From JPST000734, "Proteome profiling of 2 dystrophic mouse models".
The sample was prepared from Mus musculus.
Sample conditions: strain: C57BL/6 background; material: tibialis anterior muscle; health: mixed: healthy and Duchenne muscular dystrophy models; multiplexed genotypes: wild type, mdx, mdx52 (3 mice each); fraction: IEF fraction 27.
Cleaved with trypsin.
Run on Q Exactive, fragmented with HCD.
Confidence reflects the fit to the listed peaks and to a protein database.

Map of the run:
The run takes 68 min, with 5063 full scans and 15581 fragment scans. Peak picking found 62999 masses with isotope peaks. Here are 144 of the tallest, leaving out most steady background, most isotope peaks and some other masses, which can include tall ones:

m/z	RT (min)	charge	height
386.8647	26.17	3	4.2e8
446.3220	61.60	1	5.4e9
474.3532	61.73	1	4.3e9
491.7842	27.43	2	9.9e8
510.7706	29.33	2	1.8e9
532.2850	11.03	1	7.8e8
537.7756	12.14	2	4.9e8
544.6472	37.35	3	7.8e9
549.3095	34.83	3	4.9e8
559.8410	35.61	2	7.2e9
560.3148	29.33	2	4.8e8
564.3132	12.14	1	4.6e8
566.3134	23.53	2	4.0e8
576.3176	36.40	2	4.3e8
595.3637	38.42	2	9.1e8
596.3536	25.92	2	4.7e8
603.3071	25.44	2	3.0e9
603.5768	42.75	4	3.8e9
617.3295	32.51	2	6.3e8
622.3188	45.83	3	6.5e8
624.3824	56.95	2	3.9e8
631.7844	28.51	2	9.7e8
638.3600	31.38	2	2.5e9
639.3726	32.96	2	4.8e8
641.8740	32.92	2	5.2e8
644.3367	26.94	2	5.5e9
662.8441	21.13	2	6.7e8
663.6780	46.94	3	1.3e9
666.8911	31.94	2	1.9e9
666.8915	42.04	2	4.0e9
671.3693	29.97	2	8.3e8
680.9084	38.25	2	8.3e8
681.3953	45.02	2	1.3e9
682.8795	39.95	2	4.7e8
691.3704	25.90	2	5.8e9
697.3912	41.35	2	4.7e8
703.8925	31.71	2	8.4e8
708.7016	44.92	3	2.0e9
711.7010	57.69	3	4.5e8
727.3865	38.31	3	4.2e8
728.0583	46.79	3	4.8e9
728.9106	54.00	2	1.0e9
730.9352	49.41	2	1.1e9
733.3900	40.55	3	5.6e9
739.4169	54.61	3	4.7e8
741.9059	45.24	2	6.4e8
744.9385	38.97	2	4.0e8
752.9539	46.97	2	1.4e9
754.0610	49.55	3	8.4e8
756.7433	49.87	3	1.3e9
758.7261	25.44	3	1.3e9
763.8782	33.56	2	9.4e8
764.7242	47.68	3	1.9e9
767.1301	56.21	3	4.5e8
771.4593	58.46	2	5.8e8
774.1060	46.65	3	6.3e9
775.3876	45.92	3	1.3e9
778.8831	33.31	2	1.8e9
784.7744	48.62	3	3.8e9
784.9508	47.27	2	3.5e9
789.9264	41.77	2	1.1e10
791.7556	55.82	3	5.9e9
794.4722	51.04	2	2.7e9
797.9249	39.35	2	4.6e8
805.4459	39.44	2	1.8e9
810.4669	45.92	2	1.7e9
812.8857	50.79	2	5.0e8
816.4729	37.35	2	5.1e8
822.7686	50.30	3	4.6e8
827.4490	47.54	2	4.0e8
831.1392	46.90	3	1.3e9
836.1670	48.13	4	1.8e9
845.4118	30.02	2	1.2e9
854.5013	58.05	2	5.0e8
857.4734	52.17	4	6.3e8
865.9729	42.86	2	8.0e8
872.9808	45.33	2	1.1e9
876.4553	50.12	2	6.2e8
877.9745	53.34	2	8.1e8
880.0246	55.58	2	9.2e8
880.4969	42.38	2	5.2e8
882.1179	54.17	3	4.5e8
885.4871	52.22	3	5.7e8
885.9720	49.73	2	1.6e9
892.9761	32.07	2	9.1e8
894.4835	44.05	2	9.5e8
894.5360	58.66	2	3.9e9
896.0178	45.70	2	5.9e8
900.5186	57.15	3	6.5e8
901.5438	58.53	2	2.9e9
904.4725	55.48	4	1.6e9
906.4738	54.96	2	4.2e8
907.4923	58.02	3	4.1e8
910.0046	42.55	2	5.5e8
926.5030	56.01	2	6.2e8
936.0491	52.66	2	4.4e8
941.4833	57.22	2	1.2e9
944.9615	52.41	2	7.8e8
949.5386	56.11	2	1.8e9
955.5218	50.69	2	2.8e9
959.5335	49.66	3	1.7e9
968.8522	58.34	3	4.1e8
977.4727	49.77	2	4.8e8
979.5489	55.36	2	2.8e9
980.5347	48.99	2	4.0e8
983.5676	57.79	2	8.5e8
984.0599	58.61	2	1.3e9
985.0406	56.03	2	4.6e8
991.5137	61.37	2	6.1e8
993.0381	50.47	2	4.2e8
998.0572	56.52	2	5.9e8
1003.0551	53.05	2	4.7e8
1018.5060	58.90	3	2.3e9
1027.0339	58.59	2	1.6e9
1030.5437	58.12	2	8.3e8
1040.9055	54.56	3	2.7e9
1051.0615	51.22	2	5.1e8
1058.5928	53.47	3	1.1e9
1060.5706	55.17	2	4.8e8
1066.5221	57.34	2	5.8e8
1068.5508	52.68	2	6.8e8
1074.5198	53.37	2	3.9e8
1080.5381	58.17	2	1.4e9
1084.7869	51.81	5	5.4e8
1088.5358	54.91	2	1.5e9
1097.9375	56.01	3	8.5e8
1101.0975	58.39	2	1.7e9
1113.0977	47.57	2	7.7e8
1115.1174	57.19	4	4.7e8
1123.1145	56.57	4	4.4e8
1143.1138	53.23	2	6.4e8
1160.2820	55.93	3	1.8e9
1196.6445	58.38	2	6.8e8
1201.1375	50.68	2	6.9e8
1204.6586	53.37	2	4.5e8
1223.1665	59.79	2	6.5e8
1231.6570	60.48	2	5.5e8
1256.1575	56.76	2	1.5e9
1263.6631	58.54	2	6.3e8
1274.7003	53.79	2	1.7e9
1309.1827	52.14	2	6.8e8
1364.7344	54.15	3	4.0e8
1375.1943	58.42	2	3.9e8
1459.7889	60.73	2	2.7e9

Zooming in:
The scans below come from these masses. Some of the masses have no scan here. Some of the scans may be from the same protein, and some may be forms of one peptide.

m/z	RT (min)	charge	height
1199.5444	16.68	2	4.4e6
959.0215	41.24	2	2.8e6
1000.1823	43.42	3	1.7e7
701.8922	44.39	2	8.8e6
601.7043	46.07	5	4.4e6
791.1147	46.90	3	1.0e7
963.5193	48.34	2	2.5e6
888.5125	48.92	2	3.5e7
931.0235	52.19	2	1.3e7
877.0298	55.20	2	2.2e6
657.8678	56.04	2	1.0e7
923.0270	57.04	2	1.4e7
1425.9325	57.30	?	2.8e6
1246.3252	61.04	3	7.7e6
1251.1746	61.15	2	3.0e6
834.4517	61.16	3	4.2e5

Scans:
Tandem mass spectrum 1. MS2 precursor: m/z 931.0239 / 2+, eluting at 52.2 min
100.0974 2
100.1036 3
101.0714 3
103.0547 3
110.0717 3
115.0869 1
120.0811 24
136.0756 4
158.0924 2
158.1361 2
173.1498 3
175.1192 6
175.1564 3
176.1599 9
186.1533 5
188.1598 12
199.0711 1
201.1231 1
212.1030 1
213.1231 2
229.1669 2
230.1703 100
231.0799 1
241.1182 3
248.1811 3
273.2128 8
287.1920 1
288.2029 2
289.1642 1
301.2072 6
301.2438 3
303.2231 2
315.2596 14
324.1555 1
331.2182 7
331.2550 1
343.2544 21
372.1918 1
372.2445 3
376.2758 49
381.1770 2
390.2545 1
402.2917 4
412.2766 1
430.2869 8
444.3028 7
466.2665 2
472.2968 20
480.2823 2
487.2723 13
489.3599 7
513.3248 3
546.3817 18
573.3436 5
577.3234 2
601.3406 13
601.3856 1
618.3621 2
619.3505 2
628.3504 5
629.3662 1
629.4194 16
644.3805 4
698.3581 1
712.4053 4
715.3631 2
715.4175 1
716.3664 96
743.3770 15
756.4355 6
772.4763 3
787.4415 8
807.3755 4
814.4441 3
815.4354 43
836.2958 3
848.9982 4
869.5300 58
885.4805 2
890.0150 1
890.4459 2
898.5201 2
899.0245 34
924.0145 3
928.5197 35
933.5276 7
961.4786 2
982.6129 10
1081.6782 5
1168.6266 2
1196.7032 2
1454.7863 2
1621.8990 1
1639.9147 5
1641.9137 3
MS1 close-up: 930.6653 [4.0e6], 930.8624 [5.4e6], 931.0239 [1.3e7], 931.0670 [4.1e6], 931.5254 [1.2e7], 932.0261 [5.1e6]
Peptide: [+229.1629]-LEEDVLPE[+14.0157]M[+15.9949]GIK[+229.1629] [85%]
Protein: Serine (or cysteine) peptidase inhibitor, clade A, member 3K (Serpina3k, A0A0R4J0I1)
Peak annotations: internal PE[+14.0157]-CO (213.1231) | tag ion (230.1703) | internal PE[+14.0157] (241.1182) | a1 (315.2596) | b1 (343.2544) | y1 (376.2758) | a2 (444.3028) | b2 (472.2968) | y2 (489.3599) | y3 (546.3817) | y8^2 (573.3436) | b3 (601.3406) | y4-CH4SO (629.4194) | b4-H2O (698.3581) | b4 (716.3664) | y5-CH4SO (772.4763) | a5 (787.4415) | b5 (815.4354) | y6-CH4SO (869.5300) | precursor-CH4SO^2 (899.0245) | b6 (928.5197) | y6 (933.5276) | y7-CH4SO (982.6129) | y8-CH4SO (1081.6782) | b8 (1168.6266) | y9-CH4SO (1196.7032) | y11-CH4SO (1454.7863)

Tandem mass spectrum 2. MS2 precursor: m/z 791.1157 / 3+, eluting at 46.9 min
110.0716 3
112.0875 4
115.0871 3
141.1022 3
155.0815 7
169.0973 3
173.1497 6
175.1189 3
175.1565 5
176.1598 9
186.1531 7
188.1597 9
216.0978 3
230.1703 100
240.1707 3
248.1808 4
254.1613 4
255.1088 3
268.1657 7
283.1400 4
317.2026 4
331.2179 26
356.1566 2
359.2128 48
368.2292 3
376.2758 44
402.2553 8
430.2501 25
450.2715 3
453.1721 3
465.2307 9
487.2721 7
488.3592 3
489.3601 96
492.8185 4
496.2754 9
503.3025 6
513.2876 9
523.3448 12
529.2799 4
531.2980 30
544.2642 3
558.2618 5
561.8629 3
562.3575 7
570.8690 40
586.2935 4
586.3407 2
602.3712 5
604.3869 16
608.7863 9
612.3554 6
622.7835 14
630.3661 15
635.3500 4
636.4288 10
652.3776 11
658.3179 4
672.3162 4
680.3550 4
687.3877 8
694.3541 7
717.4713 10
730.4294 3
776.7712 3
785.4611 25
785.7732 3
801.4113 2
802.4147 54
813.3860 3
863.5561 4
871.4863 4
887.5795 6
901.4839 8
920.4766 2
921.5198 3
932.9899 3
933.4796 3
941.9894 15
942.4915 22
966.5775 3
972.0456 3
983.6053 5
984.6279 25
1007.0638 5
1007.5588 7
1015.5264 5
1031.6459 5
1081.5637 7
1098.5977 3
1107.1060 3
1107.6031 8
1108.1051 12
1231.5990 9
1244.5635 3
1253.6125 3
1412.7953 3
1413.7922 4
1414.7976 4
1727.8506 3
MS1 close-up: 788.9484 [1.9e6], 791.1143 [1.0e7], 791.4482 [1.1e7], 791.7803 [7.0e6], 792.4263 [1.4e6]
Peptide: [+229.1629]-Q[+0.9840]ATVGDVNTDRPGLLDLK[+229.1629] [99%]
Protein: Acyl-CoA-binding protein (Dbi, P31786)
Peak annotations: immonium R-NH3 (112.0875) | internal PG (155.0815) | internal NT (216.0978) | tag ion (230.1703) | internal RP (254.1613) | internal PGL (268.1657) | a1 (331.2179) | b1 (359.2128) | y1 (376.2758) | a2 (402.2553) | b2 (430.2501) | y2 (489.3601) | y7^2 (492.8185) | internal PGLLD (496.2754) | a3 (503.3025) | b3-H2O (513.2876) | b3 (531.2980) | y8-H2O^2 (561.8629) | y8-NH3^2 (562.3575) | y8^2 (570.8690) | a4 (602.3712) | y3 (604.3869) | b4-H2O (612.3554) | b4 (630.3661) | b5 (687.3877) | b11^2 (694.3541) | y4 (717.4713) | y12^2 (785.4611) | b6 (802.4147) | y14^2 (871.4863) | y6 (887.5795) | b7 (901.4839) | b16-H2O^2 (932.9899) | b16-NH3^2 (933.4796) | b16^2 (941.9894) | b16^2 13C (942.4915) | y7 (984.6279) | y17^2 (1007.0638) | y17^2 13C (1007.5588) | b8 (1015.5264) | b10 (1231.5990)

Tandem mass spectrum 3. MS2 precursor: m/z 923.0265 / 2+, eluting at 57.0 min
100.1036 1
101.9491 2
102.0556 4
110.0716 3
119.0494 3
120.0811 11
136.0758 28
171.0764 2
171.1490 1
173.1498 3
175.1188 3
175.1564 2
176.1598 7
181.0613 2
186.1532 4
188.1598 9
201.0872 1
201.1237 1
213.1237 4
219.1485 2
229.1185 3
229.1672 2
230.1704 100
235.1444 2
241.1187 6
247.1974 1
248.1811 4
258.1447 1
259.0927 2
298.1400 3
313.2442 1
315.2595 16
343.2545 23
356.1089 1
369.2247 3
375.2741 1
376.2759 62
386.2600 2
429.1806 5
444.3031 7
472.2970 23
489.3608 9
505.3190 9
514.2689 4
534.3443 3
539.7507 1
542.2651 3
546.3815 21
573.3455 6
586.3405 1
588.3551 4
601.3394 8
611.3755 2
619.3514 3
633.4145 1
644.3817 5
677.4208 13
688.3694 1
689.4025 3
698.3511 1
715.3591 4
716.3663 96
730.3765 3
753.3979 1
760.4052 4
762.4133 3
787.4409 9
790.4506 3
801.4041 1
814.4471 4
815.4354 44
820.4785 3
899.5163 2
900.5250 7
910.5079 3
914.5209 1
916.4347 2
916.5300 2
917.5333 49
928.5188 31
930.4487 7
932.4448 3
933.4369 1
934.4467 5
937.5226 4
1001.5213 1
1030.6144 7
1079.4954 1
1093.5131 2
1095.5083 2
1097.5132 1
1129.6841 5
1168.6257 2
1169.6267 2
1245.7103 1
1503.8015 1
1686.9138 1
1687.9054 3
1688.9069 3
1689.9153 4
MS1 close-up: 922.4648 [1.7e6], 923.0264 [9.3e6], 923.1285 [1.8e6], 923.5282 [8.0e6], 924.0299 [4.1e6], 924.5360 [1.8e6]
Relative to scan 1, the neutral mass is about 15.99 Da lighter. Shared peaks include scan 1's b3, b4, b5, b6, b8, y1, y2 and y3. Moved by the same mass: scan 1's y6 to 917.5333.
Peptide: [+229.1629]-LEEDVLPE[+14.0157]MGIK[+229.1629] [90%]
Protein: Serine (or cysteine) peptidase inhibitor, clade A, member 3K (Serpina3k, A0A0R4J0I1)
Peak annotations: immonium E (102.0556) | internal PE[+14.0157]-CO (213.1237) | tag ion (230.1704) | internal PE[+14.0157] (241.1187) | internal EE (259.0927) | a1 (315.2595) | b1 (343.2545) | y1 (376.2759) | internal PE[+14.0157]MG (429.1806) | a2 (444.3031) | b2 (472.2970) | y2 (489.3608) | internal PE[+14.0157]MGI (542.2651) | y3 (546.3815) | a3 (573.3455) | b3 (601.3394) | y4 (677.4208) | a4 (688.3694) | b4-H2O (698.3511) | b4 (716.3663) | a5 (787.4409) | b5 (815.4354) | y5 (820.4785) | y6-H2O (899.5163) | a6 (900.5250) | b6-H2O (910.5079) | precursor-NH3^2 (914.5209) | y6 (917.5333) | b6 (928.5188) | y7 (1030.6144) | y8 (1129.6841) | b8 (1168.6257) | b8 13C (1169.6267)

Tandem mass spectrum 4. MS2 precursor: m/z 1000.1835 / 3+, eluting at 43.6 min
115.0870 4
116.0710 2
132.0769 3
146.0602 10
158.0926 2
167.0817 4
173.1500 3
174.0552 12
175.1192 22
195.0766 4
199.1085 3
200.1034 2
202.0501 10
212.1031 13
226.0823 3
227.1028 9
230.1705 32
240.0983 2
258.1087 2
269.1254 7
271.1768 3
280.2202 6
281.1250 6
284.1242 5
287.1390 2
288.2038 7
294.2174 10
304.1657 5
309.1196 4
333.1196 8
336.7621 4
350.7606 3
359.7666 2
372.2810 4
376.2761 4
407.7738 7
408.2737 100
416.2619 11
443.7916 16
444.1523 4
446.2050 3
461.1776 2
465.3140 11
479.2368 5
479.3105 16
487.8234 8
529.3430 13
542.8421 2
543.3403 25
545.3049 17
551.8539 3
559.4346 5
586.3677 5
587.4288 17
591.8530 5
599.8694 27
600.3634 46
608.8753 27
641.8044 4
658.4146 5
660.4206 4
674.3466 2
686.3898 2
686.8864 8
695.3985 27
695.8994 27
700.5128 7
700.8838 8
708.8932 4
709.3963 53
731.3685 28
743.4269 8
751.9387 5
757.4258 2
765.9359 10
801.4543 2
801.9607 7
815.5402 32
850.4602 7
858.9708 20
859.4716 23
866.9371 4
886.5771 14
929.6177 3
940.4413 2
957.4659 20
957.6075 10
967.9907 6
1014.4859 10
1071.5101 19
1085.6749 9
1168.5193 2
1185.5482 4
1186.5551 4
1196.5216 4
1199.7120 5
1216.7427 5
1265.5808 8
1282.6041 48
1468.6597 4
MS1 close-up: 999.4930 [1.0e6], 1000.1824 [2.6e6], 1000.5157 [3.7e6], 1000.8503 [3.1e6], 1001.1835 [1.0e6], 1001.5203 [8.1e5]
Peptide: [+229.1629]-K[+229.1629]IDAAQNW[+31.9898]LADPNGGPEGEEQIR [90%]
Protein: Vinculin (Vcl, Q64727)
Peak annotations: y1-NH3 (158.0926) | y1 (175.1192) | internal PE-CO (199.1085) | internal AQ (200.1034) | internal PN (212.1031) | internal PE (227.1028) | tag ion (230.1705) | internal EQ-H2O (240.0983) | internal EQ (258.1087) | internal PNG (269.1254) | y2-NH3 (271.1768) | internal ADP (284.1242) | y2 (288.2038) | b1^2 (294.2174) | internal NW[+31.9898] (333.1196) | b2^2 (350.7606) | b3^2 (408.2737) | y3 (416.2619) | b4^2 (443.7916) | internal NW[+31.9898]L (446.2050) | internal QNW[+31.9898] (461.1776) | y8^2 (479.2368) | b5^2 (479.3105) | b6^2 (543.3403) | y4 (545.3049) | a1 (559.4346) | b1 (587.4288) | b7-NH3^2 (591.8530) | b7^2 (600.3634) | y12^2 (641.8044) | y5 (674.3466) | b2 (700.5128) | b8-NH3^2 (700.8838) | b8^2 (709.3963) | y6 (731.3685) | b9-NH3^2 (757.4258) | b9^2 (765.9359) | b10^2 (801.4543) | b3 (815.5402) | b11-NH3^2 (850.4602) | b11^2 (858.9708) | b11^2 13C (859.4716) | b4 (886.5771) | a5 (929.6177) | y8-NH3 (940.4413) | y8 (957.4659) | b5 (957.6075) | y9 (1014.4859) | y10 (1071.5101) | b6 (1085.6749) | y11-NH3 (1168.5193) | y11 (1185.5482) | y11 13C (1186.5551) | b7 (1199.7120) | y12-NH3 (1265.5808) | y12 (1282.6041) | y14 (1468.6597)

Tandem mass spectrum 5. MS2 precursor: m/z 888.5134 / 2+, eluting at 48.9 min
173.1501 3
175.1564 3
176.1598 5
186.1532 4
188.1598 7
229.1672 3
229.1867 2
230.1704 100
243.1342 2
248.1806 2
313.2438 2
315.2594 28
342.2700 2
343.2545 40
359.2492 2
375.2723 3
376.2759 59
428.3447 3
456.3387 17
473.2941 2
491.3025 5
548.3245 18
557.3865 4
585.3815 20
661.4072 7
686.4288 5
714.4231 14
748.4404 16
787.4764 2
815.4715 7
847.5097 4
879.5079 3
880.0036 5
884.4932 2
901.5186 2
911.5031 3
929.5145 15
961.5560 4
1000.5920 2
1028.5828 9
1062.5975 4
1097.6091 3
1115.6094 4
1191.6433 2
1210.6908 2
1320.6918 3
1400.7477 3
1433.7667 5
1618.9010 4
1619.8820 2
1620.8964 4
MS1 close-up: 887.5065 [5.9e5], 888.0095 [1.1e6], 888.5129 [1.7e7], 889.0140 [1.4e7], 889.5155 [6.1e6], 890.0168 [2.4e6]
Peptide: [+229.1629]-ILEETNVSLGDK[+229.1629] [99%]
Protein: Transport and Golgi organization protein 1 homolog (Mia3, Q8BI84)
Peak annotations: tag ion (230.1704) | internal LE (243.1342) | a1 (315.2594) | b1 (343.2545) | y1-NH3 (359.2492) | y1 (376.2759) | a2 (428.3447) | b2 (456.3387) | y2-H2O (473.2941) | y2 (491.3025) | y3 (548.3245) | a3 (557.3865) | b3 (585.3815) | y4 (661.4072) | a4 (686.4288) | b4 (714.4231) | y5 (748.4404) | a5 (787.4764) | b5 (815.4715) | y6 (847.5097) | precursor-H2O^2 (879.5079) | precursor-NH3^2 (880.0036) | a6 (901.5186) | b6-H2O (911.5031) | b6 (929.5145) | y7 (961.5560) | a7 (1000.5920) | b7 (1028.5828) | y8 (1062.5975) | b8-H2O (1097.6091) | b8 (1115.6094) | y9 (1191.6433) | b9-H2O (1210.6908) | y10 (1320.6918) | b11 (1400.7477) | y11 (1433.7667)

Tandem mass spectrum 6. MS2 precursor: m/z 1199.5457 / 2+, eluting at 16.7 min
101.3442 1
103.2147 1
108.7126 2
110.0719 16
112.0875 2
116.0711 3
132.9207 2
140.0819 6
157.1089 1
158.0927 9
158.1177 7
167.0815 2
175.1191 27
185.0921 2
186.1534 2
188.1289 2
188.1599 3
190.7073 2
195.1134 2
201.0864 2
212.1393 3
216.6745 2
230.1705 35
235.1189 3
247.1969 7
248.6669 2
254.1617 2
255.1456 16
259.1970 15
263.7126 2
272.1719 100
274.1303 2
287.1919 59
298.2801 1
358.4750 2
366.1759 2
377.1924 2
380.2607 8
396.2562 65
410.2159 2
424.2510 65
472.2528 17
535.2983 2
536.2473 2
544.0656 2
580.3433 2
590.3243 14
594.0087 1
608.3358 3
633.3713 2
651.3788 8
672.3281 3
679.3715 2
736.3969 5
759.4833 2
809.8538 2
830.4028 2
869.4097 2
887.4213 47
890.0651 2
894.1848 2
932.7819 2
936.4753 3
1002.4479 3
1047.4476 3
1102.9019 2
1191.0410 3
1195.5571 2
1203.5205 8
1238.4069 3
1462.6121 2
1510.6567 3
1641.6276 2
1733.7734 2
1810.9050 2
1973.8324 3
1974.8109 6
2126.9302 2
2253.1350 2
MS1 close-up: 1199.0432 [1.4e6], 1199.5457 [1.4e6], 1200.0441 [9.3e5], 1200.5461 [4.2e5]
Peptide: [+229.1629]-GHPSAGAEEEGGSDGSAAEAEPR picked at isotope +1 [99%]
Protein: Eukaryotic translation initiation factor 3 subunit B (Eif3b, Q8JZQ9)
Peak annotations: immonium H (110.0719) | immonium R-NH3 (112.0875) | y1-H2O (157.1089) | y1-NH3 (158.0927) | internal PS-H2O (167.0815) | y1 (175.1191) | internal PS (185.0921) | internal AE (201.0864) | tag ion (230.1705) | internal HP (235.1189) | y2-H2O (254.1617) | y2-NH3 (255.1456) | a1 (259.1970) | y2 (272.1719) | b1 (287.1919) | a2 (396.2562) | b2 (424.2510) | y4 (472.2528) | a4 (580.3433) | b4-H2O (590.3243) | b4 (608.3358) | a5 (651.3788) | y6 (672.3281) | b5 (679.3715) | b6 (736.3969) | y8 (830.4028) | y9-H2O (869.4097) | y9 (887.4213) | b8 (936.4753) | y10 (1002.4479) | y13 (1203.5205) | b14 (1510.6567) | y21 (1973.8324)

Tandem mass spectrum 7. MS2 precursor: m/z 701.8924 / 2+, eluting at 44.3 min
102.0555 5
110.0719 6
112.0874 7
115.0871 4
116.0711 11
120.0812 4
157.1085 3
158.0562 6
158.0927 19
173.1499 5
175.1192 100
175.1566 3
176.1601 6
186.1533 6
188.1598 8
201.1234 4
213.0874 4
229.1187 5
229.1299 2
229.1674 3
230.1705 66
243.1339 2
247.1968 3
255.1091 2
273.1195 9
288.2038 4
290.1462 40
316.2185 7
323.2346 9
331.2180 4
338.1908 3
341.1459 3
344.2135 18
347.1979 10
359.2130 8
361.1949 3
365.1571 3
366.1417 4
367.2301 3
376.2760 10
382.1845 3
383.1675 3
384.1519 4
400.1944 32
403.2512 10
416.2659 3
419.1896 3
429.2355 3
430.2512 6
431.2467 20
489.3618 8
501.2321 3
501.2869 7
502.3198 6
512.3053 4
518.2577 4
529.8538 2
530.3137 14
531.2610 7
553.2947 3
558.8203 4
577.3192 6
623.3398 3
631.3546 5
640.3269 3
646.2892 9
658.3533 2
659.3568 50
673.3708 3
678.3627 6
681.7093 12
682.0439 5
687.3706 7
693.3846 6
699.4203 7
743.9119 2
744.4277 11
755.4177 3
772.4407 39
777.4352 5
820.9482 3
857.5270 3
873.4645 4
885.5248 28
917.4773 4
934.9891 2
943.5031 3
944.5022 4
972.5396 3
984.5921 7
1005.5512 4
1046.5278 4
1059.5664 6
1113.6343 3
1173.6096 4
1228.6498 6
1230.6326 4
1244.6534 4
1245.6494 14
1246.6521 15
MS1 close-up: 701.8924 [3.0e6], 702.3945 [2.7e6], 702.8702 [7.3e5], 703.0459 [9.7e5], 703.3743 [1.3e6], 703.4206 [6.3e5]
Peptide: [+229.1629]-NSVELLVEDR [99%]
Protein: Filamin-B (Flnb, Q80X90)
Peak annotations: immonium E (102.0555) | immonium R-NH3 (112.0874) | y1-H2O (157.1085) | y1-NH3 (158.0927) | y1 (175.1192) | internal VE-CO (201.1234) | internal VE (229.1187) | tag ion (230.1705) | internal EL (243.1339) | y2-NH3 (273.1195) | y2 (290.1462) | a1 (316.2185) | b1 (344.2135) | a2 (403.2512) | y3 (419.1896) | internal SVEL (429.2355) | b2 (431.2467) | y4-NH3 (501.2321) | a3 (502.3198) | b3-H2O (512.3053) | y4 (518.2577) | b3 (530.3137) | b4 (659.3568) | precursor-NH3^2 (693.3846) | y6 (744.4277) | b5-NH3 (755.4177) | b5 (772.4407) | a6 (857.5270) | y7 (873.4645) | b6 (885.5248) | y8 (972.5396) | b7 (984.5921) | y9 (1059.5664) | b8 (1113.6343)

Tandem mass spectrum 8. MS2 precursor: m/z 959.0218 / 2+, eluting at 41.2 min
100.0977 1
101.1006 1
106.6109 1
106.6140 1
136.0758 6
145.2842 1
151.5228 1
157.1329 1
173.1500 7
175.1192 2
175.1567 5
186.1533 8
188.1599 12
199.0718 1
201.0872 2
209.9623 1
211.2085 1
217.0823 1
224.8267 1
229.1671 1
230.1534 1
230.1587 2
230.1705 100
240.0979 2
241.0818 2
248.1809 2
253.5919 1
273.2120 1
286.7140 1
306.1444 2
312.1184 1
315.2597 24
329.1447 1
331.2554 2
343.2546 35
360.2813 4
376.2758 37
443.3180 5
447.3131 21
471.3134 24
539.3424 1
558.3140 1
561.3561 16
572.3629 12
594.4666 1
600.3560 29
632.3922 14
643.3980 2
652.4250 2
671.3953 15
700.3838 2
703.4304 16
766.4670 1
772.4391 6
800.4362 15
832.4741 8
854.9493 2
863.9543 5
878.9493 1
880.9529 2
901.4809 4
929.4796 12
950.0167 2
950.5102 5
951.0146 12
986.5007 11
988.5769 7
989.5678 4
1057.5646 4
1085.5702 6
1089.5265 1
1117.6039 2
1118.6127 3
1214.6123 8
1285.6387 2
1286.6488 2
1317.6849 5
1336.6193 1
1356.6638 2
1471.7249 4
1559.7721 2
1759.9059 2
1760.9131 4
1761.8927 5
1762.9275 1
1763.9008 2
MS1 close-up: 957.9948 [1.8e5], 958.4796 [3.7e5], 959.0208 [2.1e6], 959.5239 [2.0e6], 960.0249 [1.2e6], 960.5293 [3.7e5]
Peptide: [+229.1629]-LQEAEEGVEAANAK[+229.1629] [99%]
Protein: Myosin-7B (Myh7b, A2AQP0)
Peak annotations: internal EA (201.0872) | tag ion (230.1705) | a1 (315.2597) | internal QEA (329.1447) | b1 (343.2546) | y1 (376.2758) | a2 (443.3180) | y2 (447.3131) | b2 (471.3134) | y3 (561.3561) | a3 (572.3629) | b3 (600.3560) | y4 (632.3922) | a4 (643.3980) | b4 (671.3953) | y5 (703.4304) | a5 (772.4391) | b5 (800.4362) | y6 (832.4741) | a6 (901.4809) | b6 (929.4796) | precursor-H2O^2 (950.0167) | precursor-NH3^2 (950.5102) | b7 (986.5007) | b8 (1085.5702) | y9 (1117.6039) | b9 (1214.6123) | b10 (1285.6387) | b10 13C (1286.6488) | y11 (1317.6849)

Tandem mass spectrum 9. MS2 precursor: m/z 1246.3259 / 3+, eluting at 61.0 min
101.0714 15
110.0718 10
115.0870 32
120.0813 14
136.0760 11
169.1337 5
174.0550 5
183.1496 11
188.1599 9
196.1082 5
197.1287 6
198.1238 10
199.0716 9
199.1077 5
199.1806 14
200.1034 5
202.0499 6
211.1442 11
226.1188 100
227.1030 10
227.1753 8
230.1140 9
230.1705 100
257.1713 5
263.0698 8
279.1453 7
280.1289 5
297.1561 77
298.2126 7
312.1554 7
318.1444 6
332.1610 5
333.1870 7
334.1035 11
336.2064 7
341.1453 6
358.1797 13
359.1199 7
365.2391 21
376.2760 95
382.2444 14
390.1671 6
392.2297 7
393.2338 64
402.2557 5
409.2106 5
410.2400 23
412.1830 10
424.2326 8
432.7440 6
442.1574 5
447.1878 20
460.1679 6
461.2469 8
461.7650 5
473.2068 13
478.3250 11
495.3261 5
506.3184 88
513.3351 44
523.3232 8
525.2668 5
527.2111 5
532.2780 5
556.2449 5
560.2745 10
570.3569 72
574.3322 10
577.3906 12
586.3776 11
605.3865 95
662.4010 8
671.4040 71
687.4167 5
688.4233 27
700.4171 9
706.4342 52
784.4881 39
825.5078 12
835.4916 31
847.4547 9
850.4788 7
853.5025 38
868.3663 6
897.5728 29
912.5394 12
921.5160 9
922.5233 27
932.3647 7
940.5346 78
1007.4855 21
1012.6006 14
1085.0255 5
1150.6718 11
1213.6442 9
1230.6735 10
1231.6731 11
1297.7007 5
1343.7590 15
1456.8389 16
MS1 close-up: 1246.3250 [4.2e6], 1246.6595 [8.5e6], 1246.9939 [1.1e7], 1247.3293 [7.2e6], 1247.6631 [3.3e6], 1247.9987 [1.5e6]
Peptide: [+229.1629]-YLVTFSPLM[+15.9949]DTQDDPQAIIIW[+31.9898]DILTGHK[+229.1629] [85%]
Protein: Eukaryotic translation initiation factor 3 subunit B (Eif3b, Q8JZQ9)
Peak annotations: immonium Q (101.0714) | immonium H (110.0718) | immonium F (120.0813) | immonium Y (136.0760) | internal PL-CO (183.1496) | internal PQ-CO (198.1238) | internal II-CO (199.1806) | internal QA (200.1034) | internal PL (211.1442) | internal PQ (226.1188) | internal II (227.1753) | internal TQ (230.1140) | tag ion (230.1705) | y2^2 (257.1713) | internal M[+15.9949]D (263.0698) | internal PQA (297.1561) | internal AII (298.2126) | internal IW[+31.9898] (332.1610) | internal W[+31.9898]D (334.1035) | y4^2 (336.2064) | internal DPQ (341.1453) | internal PLM[+15.9949] (358.1797) | internal QDD (359.1199) | a1 (365.2391) | y1 (376.2760) | b1 (393.2338) | internal PQAI (410.2400) | internal DPQA (412.1830) | internal IW[+31.9898]D (447.1878) | internal DTQD (460.1679) | internal PLM[+15.9949]D (473.2068) | a2 (478.3250) | y2-H2O (495.3261) | b2 (506.3184) | y2 (513.3351) | internal PQAII (523.3232) | internal IIW[+31.9898]D (560.2745) | y3 (570.3569) | a3 (577.3906) | b3 (605.3865) | y4 (671.4040) | b4-H2O (688.4233) | b4 (706.4342) | y5 (784.4881) | a5 (825.5078) | b5-H2O (835.4916) | b5 (853.5025) | y6 (897.5728) | a6 (912.5394) | b6-H2O (922.5233) | b6 (940.5346) | y7 (1012.6006) | b8 (1150.6718) | y8-NH3 (1213.6442) | y8 (1230.6735) | y8 13C (1231.6731) | b9 (1297.7007) | y9 (1343.7590) | y10 (1456.8389)

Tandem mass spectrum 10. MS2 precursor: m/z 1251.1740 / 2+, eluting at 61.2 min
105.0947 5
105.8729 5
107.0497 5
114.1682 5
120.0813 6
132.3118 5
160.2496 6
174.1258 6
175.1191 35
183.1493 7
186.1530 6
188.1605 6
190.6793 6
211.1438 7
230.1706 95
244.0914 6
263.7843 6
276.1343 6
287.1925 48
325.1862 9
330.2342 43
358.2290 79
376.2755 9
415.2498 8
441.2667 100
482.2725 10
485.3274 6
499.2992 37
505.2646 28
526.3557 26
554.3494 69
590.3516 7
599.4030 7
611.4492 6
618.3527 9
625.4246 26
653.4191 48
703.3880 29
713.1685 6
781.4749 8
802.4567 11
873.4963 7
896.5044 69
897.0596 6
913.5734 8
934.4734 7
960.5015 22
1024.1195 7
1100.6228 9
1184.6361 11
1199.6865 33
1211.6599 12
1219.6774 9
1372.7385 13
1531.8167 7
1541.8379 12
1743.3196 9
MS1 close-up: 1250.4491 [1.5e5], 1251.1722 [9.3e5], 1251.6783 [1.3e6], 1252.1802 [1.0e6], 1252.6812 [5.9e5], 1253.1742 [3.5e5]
Peptide: [+229.1629]-GAM[+15.9949]LVQDVAGDVLNAVGFPLNR [99%]
Protein: Uncharacterized protein (1810009N02Rik, Q9D927)
Peak annotations: immonium F (120.0813) | y1 (175.1191) | tag ion (230.1706) | internal AGD (244.0914) | b1 (287.1925) | internal PLN (325.1862) | a2 (330.2342) | b2 (358.2290) | b3-CH4SO (441.2667) | y4-NH3 (482.2725) | y4 (499.2992) | b3 (505.2646) | b4-CH4SO (554.3494) | a4 (590.3516) | b4 (618.3527) | b5-CH4SO (653.4191) | y6 (703.3880) | b6-CH4SO (781.4749) | y7 (802.4567) | y8 (873.4963) | b7-CH4SO (896.5044) | b7 (960.5015) | y10 (1100.6228) | y11 (1199.6865) | y15 (1541.8379)

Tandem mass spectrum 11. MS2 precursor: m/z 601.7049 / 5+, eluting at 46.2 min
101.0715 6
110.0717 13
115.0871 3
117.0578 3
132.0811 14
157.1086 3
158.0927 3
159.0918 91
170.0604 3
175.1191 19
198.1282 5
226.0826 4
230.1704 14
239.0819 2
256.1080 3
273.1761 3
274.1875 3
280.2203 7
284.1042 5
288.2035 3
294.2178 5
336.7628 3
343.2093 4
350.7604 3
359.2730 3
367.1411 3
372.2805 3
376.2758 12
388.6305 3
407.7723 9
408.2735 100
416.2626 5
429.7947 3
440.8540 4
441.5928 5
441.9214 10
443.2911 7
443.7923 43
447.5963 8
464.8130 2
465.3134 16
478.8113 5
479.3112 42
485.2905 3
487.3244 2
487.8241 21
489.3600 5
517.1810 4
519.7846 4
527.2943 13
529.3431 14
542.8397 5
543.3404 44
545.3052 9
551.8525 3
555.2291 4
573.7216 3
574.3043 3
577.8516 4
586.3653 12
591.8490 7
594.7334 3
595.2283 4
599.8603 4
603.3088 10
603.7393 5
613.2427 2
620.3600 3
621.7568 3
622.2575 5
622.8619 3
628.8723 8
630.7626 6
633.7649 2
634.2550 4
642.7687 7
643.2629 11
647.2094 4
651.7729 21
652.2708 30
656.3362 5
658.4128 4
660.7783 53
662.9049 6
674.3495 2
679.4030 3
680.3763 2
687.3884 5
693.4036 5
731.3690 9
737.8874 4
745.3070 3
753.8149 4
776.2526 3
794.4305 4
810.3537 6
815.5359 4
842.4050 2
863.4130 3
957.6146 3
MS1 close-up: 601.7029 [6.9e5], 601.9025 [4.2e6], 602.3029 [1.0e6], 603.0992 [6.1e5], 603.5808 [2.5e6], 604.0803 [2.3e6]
Against scan 4, this peptide measures about 5.96 Da heavier. Shared peaks include scan 4's b5^2, b6^2, y1, y2, y3, y4, y5 and y6.
Peptide: [+229.1629]-K[+229.1629]IDAAQNWLADPNGGPEGEEQIR plus a potassium ion in place of a proton (+37.956 Da), site not determined [90%]
Protein: Vinculin (Vcl, Q64727)
Peak annotations: immonium Q (101.0715) | y1-H2O (157.1086) | y1-NH3 (158.0927) | immonium W (159.0918) | y1 (175.1191) | tag ion (230.1704) | y2 (288.2035) | b1^2 (294.2178) | b2^2 (350.7604) | b3^2 (408.2735) | y3 (416.2626) | b4^2 (443.7923) | b5^2 (479.3112) | y4-H2O (527.2943) | b6^2 (543.3404) | y4 (545.3052) | b7-NH3^2 (591.8490) | y11-NH3^2 (603.7393) | y12-H2O^2 (651.7729) | y12-NH3^2 (652.2708) | y5-H2O (656.3362) | y12^2 (660.7783) | y5 (674.3495) | b8^2 (693.4036) | y6 (731.3690) | y14-NH3^2 (745.3070) | y14^2 (753.8149) | y15^2 (810.3537) | b3 (815.5359) | b5 (957.6146)

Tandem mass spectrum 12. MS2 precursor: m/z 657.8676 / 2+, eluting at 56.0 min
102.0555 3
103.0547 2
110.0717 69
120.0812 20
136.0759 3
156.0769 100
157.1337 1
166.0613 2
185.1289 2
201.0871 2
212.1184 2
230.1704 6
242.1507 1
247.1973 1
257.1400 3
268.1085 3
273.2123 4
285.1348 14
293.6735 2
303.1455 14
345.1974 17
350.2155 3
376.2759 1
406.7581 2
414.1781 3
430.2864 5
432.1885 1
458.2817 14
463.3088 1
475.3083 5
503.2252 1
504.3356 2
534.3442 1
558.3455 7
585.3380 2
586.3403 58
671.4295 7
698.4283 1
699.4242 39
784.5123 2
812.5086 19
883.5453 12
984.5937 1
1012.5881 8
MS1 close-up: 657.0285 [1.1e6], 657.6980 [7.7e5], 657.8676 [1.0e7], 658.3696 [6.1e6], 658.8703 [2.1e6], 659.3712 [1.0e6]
Peptide: [+229.1629]-DLQILAEFH [99%]
Protein: Serine (or cysteine) peptidase inhibitor, clade A, member 3K (Serpina3k, A0A0R4J0I1) (or a close relative)
Peak annotations: immonium E (102.0555) | immonium H (110.0717) | immonium F (120.0812) | y1 (156.0769) | internal LA-CO (157.1337) | internal LA (185.1289) | internal AE (201.0871) | tag ion (230.1704) | internal LQ (242.1507) | y2-H2O (285.1348) | y2 (303.1455) | b1 (345.1974) | y3-H2O (414.1781) | a2 (430.2864) | y3 (432.1885) | b2 (458.2817) | y4 (503.2252) | a3 (558.3455) | b3 (586.3403) | a4 (671.4295) | b4 (699.4242) | a5 (784.5123) | b5 (812.5086) | b6 (883.5453) | a7 (984.5937) | b7 (1012.5881)

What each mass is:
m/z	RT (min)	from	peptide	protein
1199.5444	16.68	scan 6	[+229.1629]-GHPSAGAEEEGGSDGSAAEAEPR picked at isotope +1	Eif3b
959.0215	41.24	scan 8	[+229.1629]-LQEAEEGVEAANAK[+229.1629]	Myh7b
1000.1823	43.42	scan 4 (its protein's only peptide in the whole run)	[+229.1629]-K[+229.1629]IDAAQNW[+31.9898]LADPNGGPEGEEQIR	Vcl (rests on one peptide)
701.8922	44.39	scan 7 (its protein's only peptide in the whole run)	[+229.1629]-NSVELLVEDR	Flnb (rests on one peptide)
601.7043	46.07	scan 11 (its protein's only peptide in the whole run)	[+229.1629]-K[+229.1629]IDAAQNWLADPNGGPEGEEQIR and a potassium ion in place of a proton (+37.956 Da), position not fixed by the fragments	Vcl (rests on one peptide)
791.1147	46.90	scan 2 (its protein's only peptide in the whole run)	[+229.1629]-Q[+0.9840]ATVGDVNTDRPGLLDLK[+229.1629]	Dbi (rests on one peptide)
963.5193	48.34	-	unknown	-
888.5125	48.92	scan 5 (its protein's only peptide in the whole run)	[+229.1629]-ILEETNVSLGDK[+229.1629]	Mia3 (rests on one peptide)
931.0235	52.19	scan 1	[+229.1629]-LEEDVLPE[+14.0157]M[+15.9949]GIK[+229.1629]	Serpina3k
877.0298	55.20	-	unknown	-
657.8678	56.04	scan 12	[+229.1629]-DLQILAEFH	Serpina3k (or a close relative)
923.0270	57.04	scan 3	[+229.1629]-LEEDVLPE[+14.0157]MGIK[+229.1629]	Serpina3k
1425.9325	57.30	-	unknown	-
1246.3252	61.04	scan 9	[+229.1629]-YLVTFSPLM[+15.9949]DTQDDPQAIIIW[+31.9898]DILTGHK[+229.1629]	Eif3b
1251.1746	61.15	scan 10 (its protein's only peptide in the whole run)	[+229.1629]-GAM[+15.9949]LVQDVAGDVLNAVGFPLNR	Uncharacterized protein (Q9D927) (rests on one peptide)
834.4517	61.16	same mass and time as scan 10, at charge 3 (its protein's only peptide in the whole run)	[+229.1629]-GAM[+15.9949]LVQDVAGDVLNAVGFPLNR	Uncharacterized protein (Q9D927) (rests on one peptide)

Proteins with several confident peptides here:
- Scans 1, 3 and 12: 2 peptides of Serine (or cysteine) peptidase inhibitor, clade A, member 3K (Serpina3k, A0A0R4J0I1). These scans cover residues 145-153 and 323-334 of its 418 residues. 1 of the peptides could also come from a close relative.
- Scans 6 and 9: 2 peptides of Eukaryotic translation initiation factor 3 subunit B (Eif3b, Q8JZQ9). These scans cover residues 108-130 and 376-403 of its 803 residues.